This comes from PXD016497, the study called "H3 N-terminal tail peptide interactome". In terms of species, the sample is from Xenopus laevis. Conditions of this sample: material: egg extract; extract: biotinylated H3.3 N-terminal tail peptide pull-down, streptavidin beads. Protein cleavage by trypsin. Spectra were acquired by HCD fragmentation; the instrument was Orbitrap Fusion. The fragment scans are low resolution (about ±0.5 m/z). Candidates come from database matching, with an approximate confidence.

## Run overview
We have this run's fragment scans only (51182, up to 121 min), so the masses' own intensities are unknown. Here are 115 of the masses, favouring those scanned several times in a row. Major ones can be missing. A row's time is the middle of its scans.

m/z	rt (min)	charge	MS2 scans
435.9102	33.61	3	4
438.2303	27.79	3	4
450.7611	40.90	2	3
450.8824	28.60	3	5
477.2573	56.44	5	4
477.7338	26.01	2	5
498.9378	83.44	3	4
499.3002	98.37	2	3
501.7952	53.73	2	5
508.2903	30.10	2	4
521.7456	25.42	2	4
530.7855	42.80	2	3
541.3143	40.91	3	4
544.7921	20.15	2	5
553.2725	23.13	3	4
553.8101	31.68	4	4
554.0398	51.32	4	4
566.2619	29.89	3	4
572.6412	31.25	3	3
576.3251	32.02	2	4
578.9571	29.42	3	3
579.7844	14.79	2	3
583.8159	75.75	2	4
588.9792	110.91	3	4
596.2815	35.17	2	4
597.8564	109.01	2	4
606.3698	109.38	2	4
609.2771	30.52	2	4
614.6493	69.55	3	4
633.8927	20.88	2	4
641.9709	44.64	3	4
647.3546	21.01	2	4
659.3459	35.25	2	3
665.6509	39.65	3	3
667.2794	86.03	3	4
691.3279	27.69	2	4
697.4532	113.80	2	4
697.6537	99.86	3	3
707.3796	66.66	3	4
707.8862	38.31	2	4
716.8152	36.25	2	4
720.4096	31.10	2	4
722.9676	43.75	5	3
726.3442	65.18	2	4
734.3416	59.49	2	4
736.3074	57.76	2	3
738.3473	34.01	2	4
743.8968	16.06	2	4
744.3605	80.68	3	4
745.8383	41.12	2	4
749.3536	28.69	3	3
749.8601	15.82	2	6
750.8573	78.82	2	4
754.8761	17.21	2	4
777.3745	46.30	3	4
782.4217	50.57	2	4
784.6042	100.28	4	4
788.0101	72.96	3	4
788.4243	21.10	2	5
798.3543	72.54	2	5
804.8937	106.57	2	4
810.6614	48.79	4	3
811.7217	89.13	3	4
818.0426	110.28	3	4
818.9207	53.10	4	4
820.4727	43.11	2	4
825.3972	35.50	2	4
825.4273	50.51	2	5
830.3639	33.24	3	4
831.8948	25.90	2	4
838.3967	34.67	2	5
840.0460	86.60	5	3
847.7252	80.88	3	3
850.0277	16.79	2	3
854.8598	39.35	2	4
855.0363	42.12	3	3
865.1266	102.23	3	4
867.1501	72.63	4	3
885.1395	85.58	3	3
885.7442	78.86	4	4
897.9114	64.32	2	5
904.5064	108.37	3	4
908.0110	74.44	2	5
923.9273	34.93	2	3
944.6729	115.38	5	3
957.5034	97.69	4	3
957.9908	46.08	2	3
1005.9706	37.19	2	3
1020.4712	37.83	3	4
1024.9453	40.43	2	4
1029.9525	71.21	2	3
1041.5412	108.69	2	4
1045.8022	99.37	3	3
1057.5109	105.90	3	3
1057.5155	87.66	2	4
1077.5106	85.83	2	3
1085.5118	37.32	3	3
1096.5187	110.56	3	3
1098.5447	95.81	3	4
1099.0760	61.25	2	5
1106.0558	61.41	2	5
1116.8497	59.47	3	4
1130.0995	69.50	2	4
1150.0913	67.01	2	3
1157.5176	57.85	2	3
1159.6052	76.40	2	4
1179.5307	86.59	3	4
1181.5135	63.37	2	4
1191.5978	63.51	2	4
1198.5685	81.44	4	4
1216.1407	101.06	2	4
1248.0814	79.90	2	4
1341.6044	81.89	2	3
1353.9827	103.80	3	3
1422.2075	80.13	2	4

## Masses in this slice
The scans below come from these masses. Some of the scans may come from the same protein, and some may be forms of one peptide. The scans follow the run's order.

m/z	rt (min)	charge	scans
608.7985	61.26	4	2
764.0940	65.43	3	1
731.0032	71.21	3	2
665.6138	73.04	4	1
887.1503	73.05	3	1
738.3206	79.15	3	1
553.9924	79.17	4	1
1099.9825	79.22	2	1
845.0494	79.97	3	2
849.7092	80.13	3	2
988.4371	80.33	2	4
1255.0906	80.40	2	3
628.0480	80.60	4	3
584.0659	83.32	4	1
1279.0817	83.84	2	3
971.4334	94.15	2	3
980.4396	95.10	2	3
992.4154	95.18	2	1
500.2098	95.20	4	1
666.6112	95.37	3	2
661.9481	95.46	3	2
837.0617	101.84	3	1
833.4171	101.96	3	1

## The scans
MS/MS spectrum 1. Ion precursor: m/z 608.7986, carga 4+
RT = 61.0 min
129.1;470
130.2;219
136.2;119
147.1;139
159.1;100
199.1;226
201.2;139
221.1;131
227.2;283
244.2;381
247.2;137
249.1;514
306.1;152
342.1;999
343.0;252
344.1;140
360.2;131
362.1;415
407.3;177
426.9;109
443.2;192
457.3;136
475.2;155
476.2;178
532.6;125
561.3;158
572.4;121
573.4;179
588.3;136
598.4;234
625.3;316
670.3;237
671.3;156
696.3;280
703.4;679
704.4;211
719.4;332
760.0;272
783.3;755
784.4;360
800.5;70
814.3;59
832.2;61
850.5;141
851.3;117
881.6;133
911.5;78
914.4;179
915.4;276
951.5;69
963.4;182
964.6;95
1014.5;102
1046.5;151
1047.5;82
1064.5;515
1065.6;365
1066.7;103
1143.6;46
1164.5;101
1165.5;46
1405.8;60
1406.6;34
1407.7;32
Match: LKSKYDDITPEDIMSAAM(ox)YPK [very strong, 99%]
Peak identities:
- y1-18, 129.1
- y1, 147.1
- y2, 244.2
- y3, 407.3
- b4, 457.3
- y5, 625.3
- y6, 696.3
- b12^2, 703.4
- b13^2, 760.0
- y7, 783.3
- y7 isotope, 784.4
- b7, 850.5
- y8, 914.4
- b8, 963.4
- b8 isotope, 964.6
- b9-18, 1046.5
- b9, 1064.5
- b9 isotope, 1065.6
- b12, 1405.8
- b12 isotope, 1406.6

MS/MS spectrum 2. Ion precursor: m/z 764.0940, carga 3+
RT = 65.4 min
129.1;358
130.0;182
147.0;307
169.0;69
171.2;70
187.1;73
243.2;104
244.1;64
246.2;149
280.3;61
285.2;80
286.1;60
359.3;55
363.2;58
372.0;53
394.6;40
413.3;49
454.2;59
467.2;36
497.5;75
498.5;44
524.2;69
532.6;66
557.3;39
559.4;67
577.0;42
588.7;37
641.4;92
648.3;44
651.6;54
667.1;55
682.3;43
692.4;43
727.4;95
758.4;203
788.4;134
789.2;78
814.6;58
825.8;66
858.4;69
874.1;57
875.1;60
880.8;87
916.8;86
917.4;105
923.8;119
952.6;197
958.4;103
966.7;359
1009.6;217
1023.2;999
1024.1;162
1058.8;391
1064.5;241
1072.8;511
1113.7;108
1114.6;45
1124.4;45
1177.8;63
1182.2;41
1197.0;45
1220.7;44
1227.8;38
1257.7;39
Match: AGQREVFFELNGQLRSVLVK [very strong, 99%]
Peak identities:
- b2, 129.1
- y1, 147.0
- y2, 246.2
- y3, 359.3
- b4, 413.3
- b5-18, 524.2
- y10^2, 557.3
- b6, 641.4
- p-18^3, 758.4
- b7, 788.4
- b7 isotope, 789.2
- y7, 814.6
- y15^2, 875.1
- b16^2, 916.8
- b17^2, 966.7
- b18^2, 1023.2
- b9, 1064.5
- b19^2, 1072.8
- y10, 1113.7
- y10 isotope, 1114.6

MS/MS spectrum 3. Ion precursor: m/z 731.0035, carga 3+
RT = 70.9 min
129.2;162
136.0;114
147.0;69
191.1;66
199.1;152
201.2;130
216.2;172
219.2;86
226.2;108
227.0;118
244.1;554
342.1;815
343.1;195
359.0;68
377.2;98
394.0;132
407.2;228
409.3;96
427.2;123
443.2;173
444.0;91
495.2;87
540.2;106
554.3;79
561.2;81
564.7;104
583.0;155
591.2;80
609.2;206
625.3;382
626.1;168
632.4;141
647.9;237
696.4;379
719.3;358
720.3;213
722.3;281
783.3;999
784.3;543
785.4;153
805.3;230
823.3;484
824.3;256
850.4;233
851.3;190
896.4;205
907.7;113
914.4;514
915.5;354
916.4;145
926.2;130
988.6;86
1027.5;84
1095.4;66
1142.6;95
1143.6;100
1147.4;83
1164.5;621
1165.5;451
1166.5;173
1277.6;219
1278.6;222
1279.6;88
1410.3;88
Compared with scan 1, the neutral mass is about 241.18 Da lighter. The peaks in common include scan 1's y1, y2, y3, y5, y6, y7 and y8. Shifted by that mass: that scan's b4 to 216.2 (b2 here), b7 to 609.2 (b5 here), b8 to 722.3 (b6 here), b9 to 823.3 (b7 here), b12 to 1164.5 (b10 here).
Match: SKYDDITPEDIMSAAM(ox)YPK [very strong, 99%]
Peak identities:
- imm(Y), 136.0
- y1, 147.0
- b2-17, 199.1
- b2, 216.2
- y2-18, 226.2
- y2, 244.1
- y3, 407.2
- y4, 554.3
- b10^2, 583.0
- b5-18, 591.2
- b5, 609.2
- y5, 625.3
- y5 isotope, 626.1
- y6, 696.4
- b6, 722.3
- y7, 783.3
- y7 isotope, 784.3
- b7-18, 805.3
- b7, 823.3
- b7 isotope, 824.3
- y8-18, 896.4
- y8, 914.4
- y8 isotope, 915.5
- y17^2, 988.6
- y9, 1027.5
- y10, 1142.6
- b10-17, 1147.4
- b10, 1164.5
- b10 isotope, 1165.5
- b11, 1277.6

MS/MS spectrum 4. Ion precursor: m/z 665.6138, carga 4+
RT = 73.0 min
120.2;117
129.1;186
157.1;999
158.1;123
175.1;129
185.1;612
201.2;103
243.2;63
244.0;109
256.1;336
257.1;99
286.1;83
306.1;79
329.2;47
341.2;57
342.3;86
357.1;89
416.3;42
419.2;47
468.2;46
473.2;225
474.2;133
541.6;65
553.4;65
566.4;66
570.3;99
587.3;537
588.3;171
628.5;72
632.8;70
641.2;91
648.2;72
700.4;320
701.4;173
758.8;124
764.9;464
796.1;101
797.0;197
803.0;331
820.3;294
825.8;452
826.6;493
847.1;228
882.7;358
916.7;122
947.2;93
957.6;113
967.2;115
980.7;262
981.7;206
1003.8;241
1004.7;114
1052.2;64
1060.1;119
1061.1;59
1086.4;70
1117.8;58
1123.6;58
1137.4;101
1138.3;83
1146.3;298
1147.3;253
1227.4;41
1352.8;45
Match: ALALGDLNKAGQREVFFELNGQLR [very strong, 99%]
Peak identities:
- a2 or y1-18, 157.1
- y1, 175.1
- b2, 185.1
- b3, 256.1
- a4, 341.2
- y3, 416.3
- y4, 473.2
- y5-17, 570.3
- y5, 587.3
- y5 isotope, 588.3
- y6, 700.4
- y6 isotope, 701.4
- y20^3, 764.9
- y22^3, 825.8
- y14^2, 847.1
- y15^2, 882.7
- b18^2, 980.7
- y17^2, 1003.8
- y18^2, 1060.1
- y19^2, 1117.8
- y9, 1123.6
- y20^2, 1146.3

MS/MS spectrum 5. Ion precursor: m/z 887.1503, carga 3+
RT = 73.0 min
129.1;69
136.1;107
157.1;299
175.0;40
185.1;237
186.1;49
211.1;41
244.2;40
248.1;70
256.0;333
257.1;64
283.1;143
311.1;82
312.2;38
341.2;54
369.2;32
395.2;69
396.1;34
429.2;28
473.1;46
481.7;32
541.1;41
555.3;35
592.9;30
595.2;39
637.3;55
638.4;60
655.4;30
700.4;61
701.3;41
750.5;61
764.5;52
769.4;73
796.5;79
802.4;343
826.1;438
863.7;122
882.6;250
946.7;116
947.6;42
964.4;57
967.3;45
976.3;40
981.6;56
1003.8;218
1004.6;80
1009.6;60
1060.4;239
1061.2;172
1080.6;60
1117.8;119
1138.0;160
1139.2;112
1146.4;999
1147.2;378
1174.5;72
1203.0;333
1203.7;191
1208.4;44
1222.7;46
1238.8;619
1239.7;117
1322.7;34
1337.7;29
The same neutral mass as scan 4, in a different charge state and at about the same time. Recurring here: scan 4's y1, y6, y15^2, y17^2, y18^2, y19^2, y20^2 and y22^3.
Match: ALALGDLNKAGQREVFFELNGQLR [very strong, 99%]
Peak identities:
- a2 or y1-18, 157.1
- y1, 175.0
- b2, 185.1
- b3, 256.0
- b4, 369.2
- y6, 700.4
- b8-18, 750.5
- y21^3, 802.4
- y22^3, 826.1
- y23^3, 863.7
- y15^2, 882.6
- y16^2, 946.7
- y17^2, 1003.8
- y18^2, 1060.4
- y19^2, 1117.8
- y20^2, 1146.4
- y21^2, 1203.0
- y10, 1222.7

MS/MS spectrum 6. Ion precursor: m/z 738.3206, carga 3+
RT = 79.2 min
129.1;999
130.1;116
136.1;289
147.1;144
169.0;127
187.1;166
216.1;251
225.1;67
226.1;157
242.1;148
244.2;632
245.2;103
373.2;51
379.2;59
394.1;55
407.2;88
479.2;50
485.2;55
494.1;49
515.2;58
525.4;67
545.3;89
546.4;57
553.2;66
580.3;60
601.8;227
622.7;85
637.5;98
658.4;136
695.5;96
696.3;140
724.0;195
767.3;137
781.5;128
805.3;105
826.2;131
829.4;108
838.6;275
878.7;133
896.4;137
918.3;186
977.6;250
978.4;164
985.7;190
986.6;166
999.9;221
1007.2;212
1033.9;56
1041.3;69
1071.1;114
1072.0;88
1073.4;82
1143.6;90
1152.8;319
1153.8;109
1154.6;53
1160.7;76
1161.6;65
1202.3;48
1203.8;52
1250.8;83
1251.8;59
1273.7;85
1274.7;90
Compared with scan 3, this peptide measures about 21.95 Da heavier. Recurring here: scan 3's b2, y1, y2 and y3.
Match: SKYDDITPEDIMSAAMYPK with a calcium ion in place of two protons (+37.947 Da); the site is not settled [strong, 90%]
Peak identities:
- y1-18, 129.1
- imm(Y), 136.1
- y1, 147.1
- b2, 216.1
- y2-18, 226.1
- y2, 244.2
- b3, 379.2
- y3, 407.2
- b4, 494.1
- b9^2, 525.4
- b10^2, 601.8
- b11^2, 658.4
- b12^2, 724.0
- y7 or b13^2, 767.3
- b7-18, 805.3
- b15-18^2, 829.4
- b15^2, 838.6
- y16^2, 918.3
- b17^2, 985.7
- b18^2, 1033.9
- b10, 1202.3

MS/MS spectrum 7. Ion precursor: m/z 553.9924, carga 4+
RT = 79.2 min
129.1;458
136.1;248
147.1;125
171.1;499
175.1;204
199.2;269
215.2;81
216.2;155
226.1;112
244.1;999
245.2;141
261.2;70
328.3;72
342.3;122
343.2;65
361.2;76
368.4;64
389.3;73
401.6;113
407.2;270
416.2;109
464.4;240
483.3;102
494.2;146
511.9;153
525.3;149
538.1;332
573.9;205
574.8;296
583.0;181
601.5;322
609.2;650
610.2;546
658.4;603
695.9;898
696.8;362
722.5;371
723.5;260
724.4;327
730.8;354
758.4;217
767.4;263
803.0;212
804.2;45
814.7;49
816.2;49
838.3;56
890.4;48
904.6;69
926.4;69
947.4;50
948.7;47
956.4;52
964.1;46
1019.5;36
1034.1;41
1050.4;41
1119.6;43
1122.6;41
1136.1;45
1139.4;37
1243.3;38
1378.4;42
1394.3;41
Same neutral mass as scan 6, at another charge and at about the same time. The peaks in common include scan 6's b9^2, b10^2, b11^2, b15^2, b18^2, y1, y2 and y3.
Match: SKYDDITPEDIMSAAMYPK with a calcium ion in place of two protons (+37.947 Da); the site is not settled [strong, 90%]
Peak identities:
- y1-18, 129.1
- imm(Y), 136.1
- y1, 147.1
- b2-17, 199.2
- b2, 216.2
- y2-18, 226.1
- y2, 244.1
- b3-18, 361.2
- y3-18, 389.3
- y3, 407.2
- b4, 494.2
- b9^2, 525.3
- y4, 538.1
- y10-18^2, 573.9
- y10^2, 583.0
- b10^2, 601.5
- b5 or y5, 609.2
- b11^2, 658.4
- y12^2, 695.9
- b6, 722.5
- b13-18^2, 758.4
- y7, 767.4
- y14^2 or b14^2, 803.0
- b15^2, 838.3
- b18^2, 1034.1

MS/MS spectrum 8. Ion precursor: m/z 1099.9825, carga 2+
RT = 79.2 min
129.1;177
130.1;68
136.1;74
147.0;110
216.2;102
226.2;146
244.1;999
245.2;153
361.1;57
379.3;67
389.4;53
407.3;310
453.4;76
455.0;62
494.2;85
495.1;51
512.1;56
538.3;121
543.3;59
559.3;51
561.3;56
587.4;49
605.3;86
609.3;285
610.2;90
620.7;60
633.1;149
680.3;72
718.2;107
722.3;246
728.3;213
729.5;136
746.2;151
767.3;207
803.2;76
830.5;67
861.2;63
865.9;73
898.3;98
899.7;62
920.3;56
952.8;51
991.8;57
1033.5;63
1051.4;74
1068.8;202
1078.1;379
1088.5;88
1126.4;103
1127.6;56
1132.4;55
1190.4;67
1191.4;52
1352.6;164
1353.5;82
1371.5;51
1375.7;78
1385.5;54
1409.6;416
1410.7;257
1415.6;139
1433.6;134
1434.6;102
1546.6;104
Against scan 3, this peptide measures about 7.96 Da heavier. The peaks in common include that scan's b2, b6, y1, y2 and y3.
Match: SKYDDITPEDIMSAAMYPK with an aluminium ion in place of three protons (+23.958 Da); the site is not settled [strong, 90%]
Peak identities:
- y1-18, 129.1
- imm(Y), 136.1
- y1, 147.0
- b2, 216.2
- y2-18, 226.2
- y2, 244.1
- b3-18, 361.1
- b3, 379.3
- y3-18, 389.4
- y3, 407.3
- b4, 494.2
- y4, 538.3
- y5 or b5, 609.3
- y6, 680.3
- b6, 722.3
- y7, 767.3
- y8, 898.3
- b8, 920.3
- y10, 1126.4
- y10 isotope, 1127.6
- b12-17, 1415.6

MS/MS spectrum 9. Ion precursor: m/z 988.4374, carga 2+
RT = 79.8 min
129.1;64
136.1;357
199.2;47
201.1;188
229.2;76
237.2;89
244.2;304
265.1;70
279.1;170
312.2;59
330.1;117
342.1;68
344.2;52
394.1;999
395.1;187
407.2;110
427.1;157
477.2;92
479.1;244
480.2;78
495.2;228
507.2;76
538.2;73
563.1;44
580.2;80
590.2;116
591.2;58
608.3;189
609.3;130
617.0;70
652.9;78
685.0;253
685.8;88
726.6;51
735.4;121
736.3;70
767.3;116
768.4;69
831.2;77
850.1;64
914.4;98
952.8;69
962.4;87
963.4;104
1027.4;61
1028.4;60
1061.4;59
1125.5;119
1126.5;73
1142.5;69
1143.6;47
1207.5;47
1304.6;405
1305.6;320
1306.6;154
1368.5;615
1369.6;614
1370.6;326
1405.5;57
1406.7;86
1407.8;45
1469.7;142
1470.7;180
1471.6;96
Compared with scan 3, the neutral mass is about 215.13 Da lighter. Recurring here: scan 3's y2, y3, y8, y9 and y10. Moved by the same mass: scan 3's b5 to 394.1 (b3 here), b6 to 507.2 (b4 here), b7 to 608.3 (b5 here).
Match: YDDITPEDIM(ox)SAAMYPK [very strong, 99%]
Peak identities:
- y1-18, 129.1
- y2, 244.2
- b2, 279.1
- b3, 394.1
- b3 isotope, 395.1
- y3, 407.2
- a4, 479.1
- b4, 507.2
- y4, 538.2
- a5, 580.2
- b5-18, 590.2
- b5, 608.3
- y5, 609.3
- y12^2, 685.0
- y13^2, 735.4
- y7, 767.3
- y7 isotope, 768.4
- y8, 914.4
- y9, 1027.4
- y10-17, 1125.5
- y10-17 isotope, 1126.5
- y10, 1142.5
- y10 isotope, 1143.6
- y12, 1368.5
- y12 isotope, 1369.6
- y13, 1469.7

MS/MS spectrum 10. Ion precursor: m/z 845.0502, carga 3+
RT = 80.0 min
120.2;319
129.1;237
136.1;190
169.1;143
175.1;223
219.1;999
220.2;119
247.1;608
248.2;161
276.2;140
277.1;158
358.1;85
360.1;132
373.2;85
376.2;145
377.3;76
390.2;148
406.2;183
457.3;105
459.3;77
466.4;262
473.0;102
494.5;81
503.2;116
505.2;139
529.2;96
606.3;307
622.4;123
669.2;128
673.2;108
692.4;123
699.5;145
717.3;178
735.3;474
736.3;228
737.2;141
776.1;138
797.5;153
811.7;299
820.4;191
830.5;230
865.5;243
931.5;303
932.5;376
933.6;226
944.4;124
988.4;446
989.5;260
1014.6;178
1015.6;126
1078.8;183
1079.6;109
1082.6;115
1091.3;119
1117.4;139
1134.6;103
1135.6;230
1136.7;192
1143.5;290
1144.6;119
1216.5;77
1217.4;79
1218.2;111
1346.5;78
Match: VFEEYKDFSTQFGPVECLNTR plus an aluminium ion in place of three protons (+23.958 Da), site not determined [strong, 90%]
Peak identities:
- imm(F), 120.2
- imm(Y), 136.1
- y1, 175.1
- a2, 219.1
- b2, 247.1
- y2, 276.2
- b3-18, 358.1
- b3, 376.2
- y3, 390.2
- b7-18^2, 459.3
- y8^2, 466.4
- y4, 503.2
- b4, 505.2
- y5, 606.3
- y6-18 or y13-18^2, 717.3
- y6, 735.3
- y6 isotope, 736.3
- y8, 931.5
- y9, 988.4
- y9 isotope, 989.5
- y10, 1135.6
- y10 isotope, 1136.7
- y20^2, 1217.4
- y12-18, 1346.5

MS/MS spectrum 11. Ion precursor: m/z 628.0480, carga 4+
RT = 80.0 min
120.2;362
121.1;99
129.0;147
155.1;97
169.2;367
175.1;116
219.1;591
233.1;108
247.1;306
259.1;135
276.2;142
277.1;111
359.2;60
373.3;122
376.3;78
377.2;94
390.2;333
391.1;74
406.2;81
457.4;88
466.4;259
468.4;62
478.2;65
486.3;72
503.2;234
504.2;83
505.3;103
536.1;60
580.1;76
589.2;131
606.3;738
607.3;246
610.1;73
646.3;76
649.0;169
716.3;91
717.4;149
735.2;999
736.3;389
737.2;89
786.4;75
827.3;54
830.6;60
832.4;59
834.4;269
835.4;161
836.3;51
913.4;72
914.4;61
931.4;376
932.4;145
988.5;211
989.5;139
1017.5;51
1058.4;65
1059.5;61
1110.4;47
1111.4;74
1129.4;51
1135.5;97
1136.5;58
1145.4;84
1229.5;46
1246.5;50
Relative to scan 10, the neutral mass is about 23.97 Da lighter. Recurring here: scan 10's y3, y4, y5, y6, y8, y8^2, y9 and y10.
Match: VFEEYKDFSTQFGPVECLNTR [very strong, 99%]
Peak identities:
- imm(F), 120.2
- y1, 175.1
- a2, 219.1
- b2, 247.1
- y2-17, 259.1
- y2, 276.2
- b3, 376.3
- y3, 390.2
- y3 isotope, 391.1
- y8^2, 466.4
- y4-17, 486.3
- y4, 503.2
- y4 isotope, 504.2
- b4, 505.3
- y5-17, 589.2
- y5, 606.3
- y5 isotope, 607.3
- y6-18 or y13-18^2, 717.4
- y6, 735.2
- y6 isotope, 736.3
- y7, 834.4
- y7 isotope, 835.4
- y8-18, 913.4
- y8, 931.4
- y8 isotope, 932.4
- y9, 988.5
- y9 isotope, 989.5
- b8, 1058.4
- y10, 1135.5
- y10 isotope, 1136.5
- b9, 1145.4
- b10-17, 1229.5
- b10, 1246.5

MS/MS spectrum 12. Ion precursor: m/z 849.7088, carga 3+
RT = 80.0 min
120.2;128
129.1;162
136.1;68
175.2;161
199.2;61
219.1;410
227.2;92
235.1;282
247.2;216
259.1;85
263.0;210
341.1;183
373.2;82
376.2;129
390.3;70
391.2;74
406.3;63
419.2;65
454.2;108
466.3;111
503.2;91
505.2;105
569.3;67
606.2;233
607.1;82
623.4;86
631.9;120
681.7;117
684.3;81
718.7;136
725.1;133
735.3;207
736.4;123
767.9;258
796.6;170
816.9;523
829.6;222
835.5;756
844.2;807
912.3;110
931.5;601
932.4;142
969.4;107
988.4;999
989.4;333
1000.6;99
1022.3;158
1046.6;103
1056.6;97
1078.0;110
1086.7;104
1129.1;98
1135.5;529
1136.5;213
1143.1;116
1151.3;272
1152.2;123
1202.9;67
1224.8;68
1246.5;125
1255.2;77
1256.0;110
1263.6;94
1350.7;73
Relative to scan 11, this peptide measures about 37.94 Da heavier. Shared peaks include that scan's y1, y3, y4, y5, y6, y8, y9 and y10.
Match: VFEEYKDFSTQFGPVECLNTR and a calcium ion in place of two protons (+37.947 Da), position not fixed by the fragments [strong, 90%]
Peak identities:
- imm(F), 120.2
- imm(Y), 136.1
- y1, 175.2
- a2, 219.1
- b2, 247.2
- y2-17, 259.1
- y3-17, 373.2
- b3, 376.2
- y3, 390.3
- y8^2 or b7-18^2, 466.3
- y4, 503.2
- b4, 505.2
- y5, 606.2
- y5 isotope, 607.1
- y11-18^2, 623.4
- y17^3, 681.7
- y6, 735.3
- y6 isotope, 736.4
- y19^3, 767.9
- y20^3, 816.9
- y8, 931.5
- y8 isotope, 932.4
- y9, 988.4
- y9 isotope, 989.4
- y18^2, 1086.7
- y10, 1135.5
- y19^2, 1151.3
- y20^2, 1224.8
- y11, 1263.6

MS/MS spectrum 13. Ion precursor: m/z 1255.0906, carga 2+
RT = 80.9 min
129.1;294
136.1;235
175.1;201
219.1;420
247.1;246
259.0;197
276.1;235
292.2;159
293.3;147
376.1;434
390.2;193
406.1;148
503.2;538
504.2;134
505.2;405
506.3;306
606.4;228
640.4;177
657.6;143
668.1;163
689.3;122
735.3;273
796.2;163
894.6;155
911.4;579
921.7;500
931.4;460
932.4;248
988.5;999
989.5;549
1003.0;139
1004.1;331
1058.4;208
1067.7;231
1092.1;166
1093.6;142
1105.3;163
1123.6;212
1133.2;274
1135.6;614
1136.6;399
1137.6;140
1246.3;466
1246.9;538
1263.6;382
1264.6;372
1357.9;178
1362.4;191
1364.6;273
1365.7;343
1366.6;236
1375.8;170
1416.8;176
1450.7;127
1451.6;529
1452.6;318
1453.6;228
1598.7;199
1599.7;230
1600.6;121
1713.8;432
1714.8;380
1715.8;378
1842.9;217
Same neutral mass as scan 11, at another charge. Shared peaks include scan 11's y2, y3, y4, y5, y6, y8, y9 and y10.
Match: VFEEYKDFSTQFGPVECLNTR [very strong, 99%]
Peak identities:
- imm(Y), 136.1
- y1, 175.1
- a2, 219.1
- b2, 247.1
- y2-17, 259.0
- y2, 276.1
- b3, 376.1
- y3, 390.2
- y4, 503.2
- y4 isotope, 504.2
- b4, 505.2
- y5, 606.4
- y6, 735.3
- b6, 796.2
- b7, 911.4
- y16^2, 921.7
- y8, 931.4
- y8 isotope, 932.4
- y9, 988.5
- y9 isotope, 989.5
- y17^2, 1003.0
- b17^2, 1004.1
- b8, 1058.4
- y18^2, 1067.7
- y10, 1135.6
- y10 isotope, 1136.6
- p-18^2, 1246.3
- p-17^2, 1246.9
- y11, 1263.6
- y11 isotope, 1264.6
- y12, 1364.6
- y13, 1451.6
- y13 isotope, 1452.6
- y14, 1598.7
- y14 isotope, 1599.7
- y15, 1713.8
- y15 isotope, 1714.8

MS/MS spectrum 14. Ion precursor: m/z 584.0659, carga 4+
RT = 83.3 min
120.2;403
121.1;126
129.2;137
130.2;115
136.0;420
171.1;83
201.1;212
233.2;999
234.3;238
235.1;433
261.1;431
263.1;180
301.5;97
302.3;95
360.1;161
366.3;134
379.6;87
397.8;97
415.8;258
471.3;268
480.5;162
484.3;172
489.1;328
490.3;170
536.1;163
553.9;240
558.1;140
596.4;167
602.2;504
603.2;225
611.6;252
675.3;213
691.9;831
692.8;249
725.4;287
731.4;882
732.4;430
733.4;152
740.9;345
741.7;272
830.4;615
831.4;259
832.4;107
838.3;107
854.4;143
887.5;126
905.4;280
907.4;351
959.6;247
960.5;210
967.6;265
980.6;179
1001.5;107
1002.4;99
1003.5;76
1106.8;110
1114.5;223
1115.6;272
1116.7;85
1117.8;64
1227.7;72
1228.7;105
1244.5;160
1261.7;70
Match: LFLEGPKIAEEFEVELERGK [very strong, 99%]
Peak identities:
- imm(F), 120.2
- y1-18, 129.2
- a2, 233.2
- b2, 261.1
- y3, 360.1
- y6^2, 366.3
- y7^2, 415.8
- y8^2, 480.5
- y4, 489.1
- y9^2 or y14-18^3, 553.9
- y5, 602.2
- y5 isotope, 603.2
- y18^3, 691.9
- y6, 731.4
- y6 isotope, 732.4
- y19^3, 740.9
- y7, 830.4
- y7 isotope, 831.4
- y15^2, 887.5
- y8, 959.6
- y17^2, 980.6
- y9, 1106.8
- b11, 1227.7

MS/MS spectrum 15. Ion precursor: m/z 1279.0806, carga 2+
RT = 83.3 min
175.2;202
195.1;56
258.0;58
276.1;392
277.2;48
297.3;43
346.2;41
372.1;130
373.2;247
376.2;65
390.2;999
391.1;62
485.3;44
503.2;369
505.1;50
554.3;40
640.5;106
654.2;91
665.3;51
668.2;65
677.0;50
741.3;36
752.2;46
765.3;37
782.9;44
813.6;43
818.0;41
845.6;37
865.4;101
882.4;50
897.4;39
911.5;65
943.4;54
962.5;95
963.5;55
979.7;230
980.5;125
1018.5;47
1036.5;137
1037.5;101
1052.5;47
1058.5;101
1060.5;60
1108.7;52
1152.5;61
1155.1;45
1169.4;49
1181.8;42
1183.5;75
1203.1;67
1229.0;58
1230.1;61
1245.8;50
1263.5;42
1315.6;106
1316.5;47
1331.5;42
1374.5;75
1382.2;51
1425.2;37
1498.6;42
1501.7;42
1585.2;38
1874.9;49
Against scan 13, the neutral mass is about 47.98 Da heavier. Shared peaks include scan 13's b3, b4, b7, b8, y1, y2, y3 and y4. Moved by the same mass: scan 13's y5 to 654.2, y8 to 979.7, y9 to 1036.5, y10 to 1183.5.
Match: VFEEYKDFSTQFGPVEC(triox)LNTR [strong, 90%]
Peak identities:
- y1, 175.2
- y2-18, 258.0
- y2, 276.1
- y3-18, 372.1
- y3-17, 373.2
- b3, 376.2
- y3, 390.2
- y3 isotope, 391.1
- y4-18, 485.3
- y4, 503.2
- b4, 505.1
- a5, 640.5
- y5, 654.2
- b5, 668.2
- y6-18, 765.3
- y7-17, 865.4
- y7, 882.4
- b7, 911.5
- y8-17, 962.5
- y8-17 isotope, 963.5
- y8, 979.7
- y8 isotope, 980.5
- y9-18, 1018.5
- y9, 1036.5
- y9 isotope, 1037.5
- b8, 1058.5
- y10, 1183.5
- b11, 1374.5

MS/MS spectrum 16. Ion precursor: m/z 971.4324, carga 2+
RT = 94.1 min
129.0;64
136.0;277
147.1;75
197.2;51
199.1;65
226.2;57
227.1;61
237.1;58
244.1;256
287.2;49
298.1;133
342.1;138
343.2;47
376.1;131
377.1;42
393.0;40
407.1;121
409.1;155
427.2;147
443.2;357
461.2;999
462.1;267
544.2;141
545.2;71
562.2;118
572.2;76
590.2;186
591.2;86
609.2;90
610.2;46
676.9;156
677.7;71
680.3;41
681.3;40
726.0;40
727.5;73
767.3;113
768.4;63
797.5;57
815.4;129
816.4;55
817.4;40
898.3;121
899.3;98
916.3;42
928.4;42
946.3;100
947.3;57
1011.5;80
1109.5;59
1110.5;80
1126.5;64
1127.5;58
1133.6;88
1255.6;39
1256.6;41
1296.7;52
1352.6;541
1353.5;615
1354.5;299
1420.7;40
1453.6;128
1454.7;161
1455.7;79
Match: YD(-h2o)DITPEDIMSAAMYPK [weak, 45%]; else YDD(-h2o)ITPEDIMSAAMYPK [weak, 40%]; else another sequence or form [very weak, 15%]
Positional isomers that this scan does not fully resolve.
Peak identities (best match):
- y1-18, 129.0
- y1, 147.1
- y2-18, 226.2
- y2-17, 227.1
- y2, 244.1
- b3, 376.1
- b3 isotope, 377.1
- y3, 407.1
- a4, 461.2
- a5, 562.2
- b5-18, 572.2
- b5, 590.2
- b5 isotope, 591.2
- y5, 609.2
- y5 isotope, 610.2
- y12^2, 676.9
- y6, 680.3
- y13^2, 727.5
- y7, 767.3
- y7 isotope, 768.4
- y8, 898.3
- y9, 1011.5
- y10-17, 1109.5
- y10, 1126.5
- y11, 1255.6
- y12, 1352.6
- y13, 1453.6

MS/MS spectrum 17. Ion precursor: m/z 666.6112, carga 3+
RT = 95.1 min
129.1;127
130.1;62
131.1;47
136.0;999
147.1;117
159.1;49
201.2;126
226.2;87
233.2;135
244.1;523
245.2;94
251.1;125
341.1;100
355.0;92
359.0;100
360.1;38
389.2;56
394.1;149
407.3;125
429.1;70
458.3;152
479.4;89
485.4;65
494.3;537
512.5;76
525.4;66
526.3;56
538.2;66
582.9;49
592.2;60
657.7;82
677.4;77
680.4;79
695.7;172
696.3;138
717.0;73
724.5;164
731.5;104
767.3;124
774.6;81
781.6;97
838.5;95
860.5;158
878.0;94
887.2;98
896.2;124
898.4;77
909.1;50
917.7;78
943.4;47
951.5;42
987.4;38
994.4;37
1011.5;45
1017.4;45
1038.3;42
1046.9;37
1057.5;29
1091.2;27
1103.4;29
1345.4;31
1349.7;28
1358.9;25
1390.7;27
Relative to scan 6, the neutral mass is about 215.13 Da lighter. The peaks in common include scan 6's y1, y2 and y3. Shifted by that mass, divided by the ion's charge: scan 6's b10 to 987.4 (b8 here), b10^2 to 494.3 (b8^2 here), b17^2 to 878.0 (b15^2 here).
Match: YDDITPEDIMSAAMYPK + a calcium ion in place of two protons (+37.947 Da) (site open) [strong, 90%]
Peak identities:
- y1-18, 129.1
- imm(Y), 136.0
- y1, 147.1
- y2-18, 226.2
- y2, 244.1
- a2, 251.1
- y3-18, 389.2
- b3, 394.1
- y3, 407.3
- b8^2, 494.3
- y4, 538.2
- y10^2, 582.9
- y5-17, 592.2
- y6, 680.4
- y12^2 or b12^2, 695.7
- y7, 767.3
- y15^2, 860.5
- b15^2, 878.0
- y8, 898.4
- b8, 987.4
- y9, 1011.5
- y12, 1390.7

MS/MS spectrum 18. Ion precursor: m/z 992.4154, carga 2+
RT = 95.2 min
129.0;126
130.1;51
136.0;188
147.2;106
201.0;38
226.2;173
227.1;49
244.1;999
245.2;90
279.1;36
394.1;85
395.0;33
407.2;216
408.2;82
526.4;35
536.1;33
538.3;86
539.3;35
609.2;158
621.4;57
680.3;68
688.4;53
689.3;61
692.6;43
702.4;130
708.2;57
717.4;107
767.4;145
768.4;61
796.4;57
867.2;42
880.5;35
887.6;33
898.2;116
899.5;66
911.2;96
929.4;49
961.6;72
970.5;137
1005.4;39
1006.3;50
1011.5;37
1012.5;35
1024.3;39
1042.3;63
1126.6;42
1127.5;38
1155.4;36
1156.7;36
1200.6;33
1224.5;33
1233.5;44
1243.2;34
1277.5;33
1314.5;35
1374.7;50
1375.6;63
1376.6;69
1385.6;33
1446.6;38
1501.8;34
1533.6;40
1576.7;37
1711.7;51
Compared with scan 8, the neutral mass is about 215.13 Da lighter. The peaks in common include that scan's y1, y2, y3, y4, y6, y7, y8 and y10. Shifted by that mass: scan 8's b4 to 279.1 (b2 here).
Match: YDDITPEDIMSAAMYPK + an aluminium ion in place of three protons (+23.958 Da) (site open) [strong, 90%]
Peak identities:
- y1-18, 129.0
- y1, 147.2
- y2-18, 226.2
- y2, 244.1
- b2, 279.1
- b3, 394.1
- y3, 407.2
- y3 isotope, 408.2
- y4, 538.3
- y4 isotope, 539.3
- y5, 609.2
- y6, 680.3
- y7, 767.4
- y7 isotope, 768.4
- y8-18, 880.5
- y8, 898.2
- y16^2, 911.2
- y9, 1011.5
- y10, 1126.6
- y10 isotope, 1127.5
- b12, 1375.6
- y12, 1376.6
- b13, 1446.6

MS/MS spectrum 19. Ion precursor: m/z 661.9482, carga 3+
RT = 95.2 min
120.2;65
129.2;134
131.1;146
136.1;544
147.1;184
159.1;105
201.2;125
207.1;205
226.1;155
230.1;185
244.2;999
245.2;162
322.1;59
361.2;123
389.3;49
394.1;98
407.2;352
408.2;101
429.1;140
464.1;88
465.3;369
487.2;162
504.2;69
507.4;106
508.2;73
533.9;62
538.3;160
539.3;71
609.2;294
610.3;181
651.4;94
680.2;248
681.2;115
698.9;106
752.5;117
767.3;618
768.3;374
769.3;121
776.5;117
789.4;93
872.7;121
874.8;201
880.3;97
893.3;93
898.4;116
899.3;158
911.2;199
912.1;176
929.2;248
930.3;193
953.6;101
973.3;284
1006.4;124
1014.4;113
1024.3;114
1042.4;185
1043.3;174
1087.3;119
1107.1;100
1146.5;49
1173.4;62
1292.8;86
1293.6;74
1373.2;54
The same neutral mass as scan 18, at another charge and at about the same time. Recurring here: that scan's b3, y1, y2, y3, y4, y6, y7 and y8.
Match: YDDITPEDIMSAAMYPK, carrying an aluminium ion in place of three protons (+23.958 Da) at an undetermined site [strong, 90%]
Peak identities:
- y1-18, 129.2
- imm(Y), 136.1
- y1, 147.1
- y2-18, 226.1
- y2, 244.2
- y3-18, 389.3
- b3, 394.1
- y3, 407.2
- y3 isotope, 408.2
- b8^2, 487.2
- y4, 538.3
- y4 isotope, 539.3
- y5 or b10^2, 609.2
- y6, 680.2
- y6 isotope, 681.2
- y7, 767.3
- y7 isotope, 768.3
- b14^2, 789.4
- y8, 898.4
- b8, 973.3

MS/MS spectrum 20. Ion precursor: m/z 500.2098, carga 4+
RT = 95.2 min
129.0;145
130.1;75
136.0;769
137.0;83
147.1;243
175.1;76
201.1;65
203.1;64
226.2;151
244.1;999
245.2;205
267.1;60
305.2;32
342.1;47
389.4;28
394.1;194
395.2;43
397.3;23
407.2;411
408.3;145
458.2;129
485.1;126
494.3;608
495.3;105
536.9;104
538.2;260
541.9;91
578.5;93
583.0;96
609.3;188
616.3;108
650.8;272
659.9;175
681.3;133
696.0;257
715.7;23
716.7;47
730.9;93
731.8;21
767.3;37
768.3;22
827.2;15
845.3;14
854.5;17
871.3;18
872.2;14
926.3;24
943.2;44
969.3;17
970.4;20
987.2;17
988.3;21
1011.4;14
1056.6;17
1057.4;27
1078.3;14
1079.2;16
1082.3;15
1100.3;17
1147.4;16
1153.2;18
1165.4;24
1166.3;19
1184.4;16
Same neutral mass as scan 17, at another charge and at about the same time. A modification may sit on another residue here, which would move the fragments between the two sites. Shared peaks include scan 17's b3, b8^2, y1, y2, y3, y4, y7 and y9.
Match: YDDITPEDIMSAAMYPK plus a calcium ion in place of two protons (+37.947 Da), site not determined [strong, 90%]
Peak identities:
- y1-18, 129.0
- imm(Y), 136.0
- y1, 147.1
- y2-18, 226.2
- y2, 244.1
- y5^2, 305.2
- b3, 394.1
- b3 isotope, 395.2
- y3, 407.2
- y3 isotope, 408.3
- b8-18^2, 485.1
- b8^2, 494.3
- y4, 538.2
- b9-18^2, 541.9
- y5, 609.3
- b10^2, 616.3
- b11-18^2, 650.8
- b11^2, 659.9
- y12^2, 696.0
- b13^2, 730.9
- y7, 767.3
- y7 isotope, 768.3
- b16^2, 926.3
- y9, 1011.4
- b9, 1100.3

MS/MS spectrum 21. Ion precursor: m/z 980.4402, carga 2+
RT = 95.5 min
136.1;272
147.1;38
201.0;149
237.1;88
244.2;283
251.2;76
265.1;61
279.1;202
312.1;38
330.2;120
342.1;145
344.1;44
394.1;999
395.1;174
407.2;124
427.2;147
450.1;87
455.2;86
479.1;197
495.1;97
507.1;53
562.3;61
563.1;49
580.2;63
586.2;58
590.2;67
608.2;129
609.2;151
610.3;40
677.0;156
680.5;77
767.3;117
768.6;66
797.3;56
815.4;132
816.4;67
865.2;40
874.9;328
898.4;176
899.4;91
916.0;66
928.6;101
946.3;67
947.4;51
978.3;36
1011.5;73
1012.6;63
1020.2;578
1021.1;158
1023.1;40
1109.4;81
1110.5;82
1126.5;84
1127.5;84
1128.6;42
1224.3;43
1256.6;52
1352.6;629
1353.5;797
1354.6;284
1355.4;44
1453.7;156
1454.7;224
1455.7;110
Against scan 9, the neutral mass is about 15.99 Da lighter. The peaks in common include that scan's b2, b3, b4, b5, y2, y3, y5 and y7. Shifted by that mass, divided by the ion's charge: that scan's y8 to 898.4, y9 to 1011.5, y10 to 1126.5, y12 to 1352.6, y12^2 to 677.0.
Match: YDDITPEDIMSAAMYPK [very strong, 99%]
Peak identities:
- y1, 147.1
- y2, 244.2
- a2, 251.2
- b2, 279.1
- b3, 394.1
- b3 isotope, 395.1
- y3, 407.2
- a4, 479.1
- b4, 507.1
- a5, 580.2
- b5-18, 590.2
- b5, 608.2
- y5, 609.2
- y5 isotope, 610.3
- y12^2, 677.0
- y6, 680.5
- y7, 767.3
- y8, 898.4
- y8 isotope, 899.4
- y9, 1011.5
- y10-17, 1109.4
- y10, 1126.5
- y12, 1352.6
- y13, 1453.7

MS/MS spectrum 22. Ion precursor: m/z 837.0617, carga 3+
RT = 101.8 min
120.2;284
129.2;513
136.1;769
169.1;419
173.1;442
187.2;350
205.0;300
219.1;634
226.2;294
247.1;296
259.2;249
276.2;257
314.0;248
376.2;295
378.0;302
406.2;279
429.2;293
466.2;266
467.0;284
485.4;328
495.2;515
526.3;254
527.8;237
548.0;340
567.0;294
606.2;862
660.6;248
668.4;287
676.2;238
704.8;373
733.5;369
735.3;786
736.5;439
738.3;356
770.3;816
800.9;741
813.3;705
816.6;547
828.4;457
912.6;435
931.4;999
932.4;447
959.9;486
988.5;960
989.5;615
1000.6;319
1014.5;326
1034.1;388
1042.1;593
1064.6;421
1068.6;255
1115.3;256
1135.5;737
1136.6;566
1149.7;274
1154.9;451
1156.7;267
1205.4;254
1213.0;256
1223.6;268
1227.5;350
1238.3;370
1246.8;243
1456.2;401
Same neutral mass as scan 11, in a different charge state, but 22 min later. The peaks in common include scan 11's b3, y2, y5, y6, y8, y8^2, y9 and y10.
Match: VFEEYKDFSTQFGPVECLNTR [very strong, 99%]
Peak identities:
- imm(Y), 136.1
- a2, 219.1
- b2, 247.1
- y2, 276.2
- b3, 376.2
- y8^2, 466.2
- y5, 606.2
- y6, 735.3
- y6 isotope, 736.5
- y8, 931.4
- y8 isotope, 932.4
- y9, 988.5
- y9 isotope, 989.5
- y10, 1135.5
- y10 isotope, 1136.6
- y20^2, 1205.4

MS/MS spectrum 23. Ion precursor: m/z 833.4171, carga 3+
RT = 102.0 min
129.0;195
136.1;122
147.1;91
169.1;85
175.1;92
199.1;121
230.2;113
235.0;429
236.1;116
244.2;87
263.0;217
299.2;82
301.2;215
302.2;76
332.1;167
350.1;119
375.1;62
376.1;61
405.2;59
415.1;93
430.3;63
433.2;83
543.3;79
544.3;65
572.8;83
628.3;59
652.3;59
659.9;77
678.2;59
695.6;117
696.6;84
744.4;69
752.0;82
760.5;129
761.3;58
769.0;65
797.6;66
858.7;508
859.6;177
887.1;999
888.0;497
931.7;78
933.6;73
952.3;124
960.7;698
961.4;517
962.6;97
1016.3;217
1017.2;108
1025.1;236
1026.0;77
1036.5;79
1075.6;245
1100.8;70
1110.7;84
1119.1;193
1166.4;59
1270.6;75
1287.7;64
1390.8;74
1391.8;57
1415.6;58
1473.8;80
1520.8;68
Match: DFSTQFGPVECLNTRLFLEGPK [very strong, 99%]
Peak identities:
- y1-18, 129.0
- y1, 147.1
- a2, 235.0
- y2, 244.2
- b2, 263.0
- y3, 301.2
- b3-18, 332.1
- b3, 350.1
- y4, 430.3
- b4-18, 433.2
- y5, 543.3
- y15^3, 572.8
- y13^2, 760.5
- y15^2, 858.7
- y16^2, 887.1
- y17^2, 960.7
- b9-18, 961.4
- b9-18 isotope, 962.6
- y20^2 or b20-18^2, 1119.1
- y11-17, 1270.6
- y11, 1287.7
- y12, 1390.8
- y12 isotope, 1391.8

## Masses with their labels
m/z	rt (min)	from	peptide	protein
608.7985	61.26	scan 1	LKSKYDDITPEDIMSAAM(ox)YPK	Pyruvate carboxylase (A0A1L8GCZ4)
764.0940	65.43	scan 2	AGQREVFFELNGQLRSVLVK	Pyruvate carboxylase (A0A1L8GCZ4)
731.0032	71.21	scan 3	SKYDDITPEDIMSAAM(ox)YPK	Pyruvate carboxylase (A0A1L8GCZ4)
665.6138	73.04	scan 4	ALALGDLNKAGQREVFFELNGQLR	Pyruvate carboxylase (A0A1L8GCZ4)
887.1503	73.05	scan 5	ALALGDLNKAGQREVFFELNGQLR	Pyruvate carboxylase (A0A1L8GCZ4)
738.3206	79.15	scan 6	SKYDDITPEDIMSAAMYPK plus a calcium ion in place of two protons (+37.947 Da), site not determined	Pyruvate carboxylase (A0A1L8GCZ4)
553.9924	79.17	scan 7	SKYDDITPEDIMSAAMYPK plus a calcium ion in place of two protons (+37.947 Da), site not determined	Pyruvate carboxylase (A0A1L8GCZ4)
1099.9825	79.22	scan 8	SKYDDITPEDIMSAAMYPK and an aluminium ion in place of three protons (+23.958 Da), position not fixed by the fragments	Pyruvate carboxylase (A0A1L8GCZ4)
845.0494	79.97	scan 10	VFEEYKDFSTQFGPVECLNTR with an aluminium ion in place of three protons (+23.958 Da); the site is not settled	Pyruvate carboxylase (A0A1L8GCZ4)
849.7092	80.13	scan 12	VFEEYKDFSTQFGPVECLNTR + a calcium ion in place of two protons (+37.947 Da) (site open)	Pyruvate carboxylase (A0A1L8GCZ4)
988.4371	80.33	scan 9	YDDITPEDIM(ox)SAAMYPK	Pyruvate carboxylase (A0A1L8GCZ4)
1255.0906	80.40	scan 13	VFEEYKDFSTQFGPVECLNTR	Pyruvate carboxylase (A0A1L8GCZ4)
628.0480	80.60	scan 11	VFEEYKDFSTQFGPVECLNTR	Pyruvate carboxylase (A0A1L8GCZ4)
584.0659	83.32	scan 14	LFLEGPKIAEEFEVELERGK	Pyruvate carboxylase (A0A1L8GCZ4)
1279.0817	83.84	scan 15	VFEEYKDFSTQFGPVEC(triox)LNTR	Pyruvate carboxylase (A0A1L8GCZ4)
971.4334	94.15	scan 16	YD(-h2o)DITPEDIMSAAMYPK (site uncertain)	Pyruvate carboxylase (A0A1L8GCZ4)
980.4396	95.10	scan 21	YDDITPEDIMSAAMYPK	Pyruvate carboxylase (A0A1L8GCZ4)
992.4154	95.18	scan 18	YDDITPEDIMSAAMYPK + an aluminium ion in place of three protons (+23.958 Da) (site open)	Pyruvate carboxylase (A0A1L8GCZ4)
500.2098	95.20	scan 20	YDDITPEDIMSAAMYPK + a calcium ion in place of two protons (+37.947 Da) (site open)	Pyruvate carboxylase (A0A1L8GCZ4)
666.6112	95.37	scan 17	YDDITPEDIMSAAMYPK with a calcium ion in place of two protons (+37.947 Da); the site is not settled	Pyruvate carboxylase (A0A1L8GCZ4)
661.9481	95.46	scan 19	YDDITPEDIMSAAMYPK, carrying an aluminium ion in place of three protons (+23.958 Da) at an undetermined site	Pyruvate carboxylase (A0A1L8GCZ4)
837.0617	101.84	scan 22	VFEEYKDFSTQFGPVECLNTR	Pyruvate carboxylase (A0A1L8GCZ4)
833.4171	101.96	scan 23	DFSTQFGPVECLNTRLFLEGPK	Pyruvate carboxylase (A0A1L8GCZ4)

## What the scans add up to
- Scans 1, 2, 3, 4, 5, 6, 7, 8, 9, 10, 11, 12, 13, 14, 15, 16, 17, 18, 19, 20, 21, 22 and 23: 8 peptides of Pyruvate carboxylase (LOC108715122, A0A1L8GCZ4). These scans cover residues 994-1055 and 1061-1089 of its 1177 residues.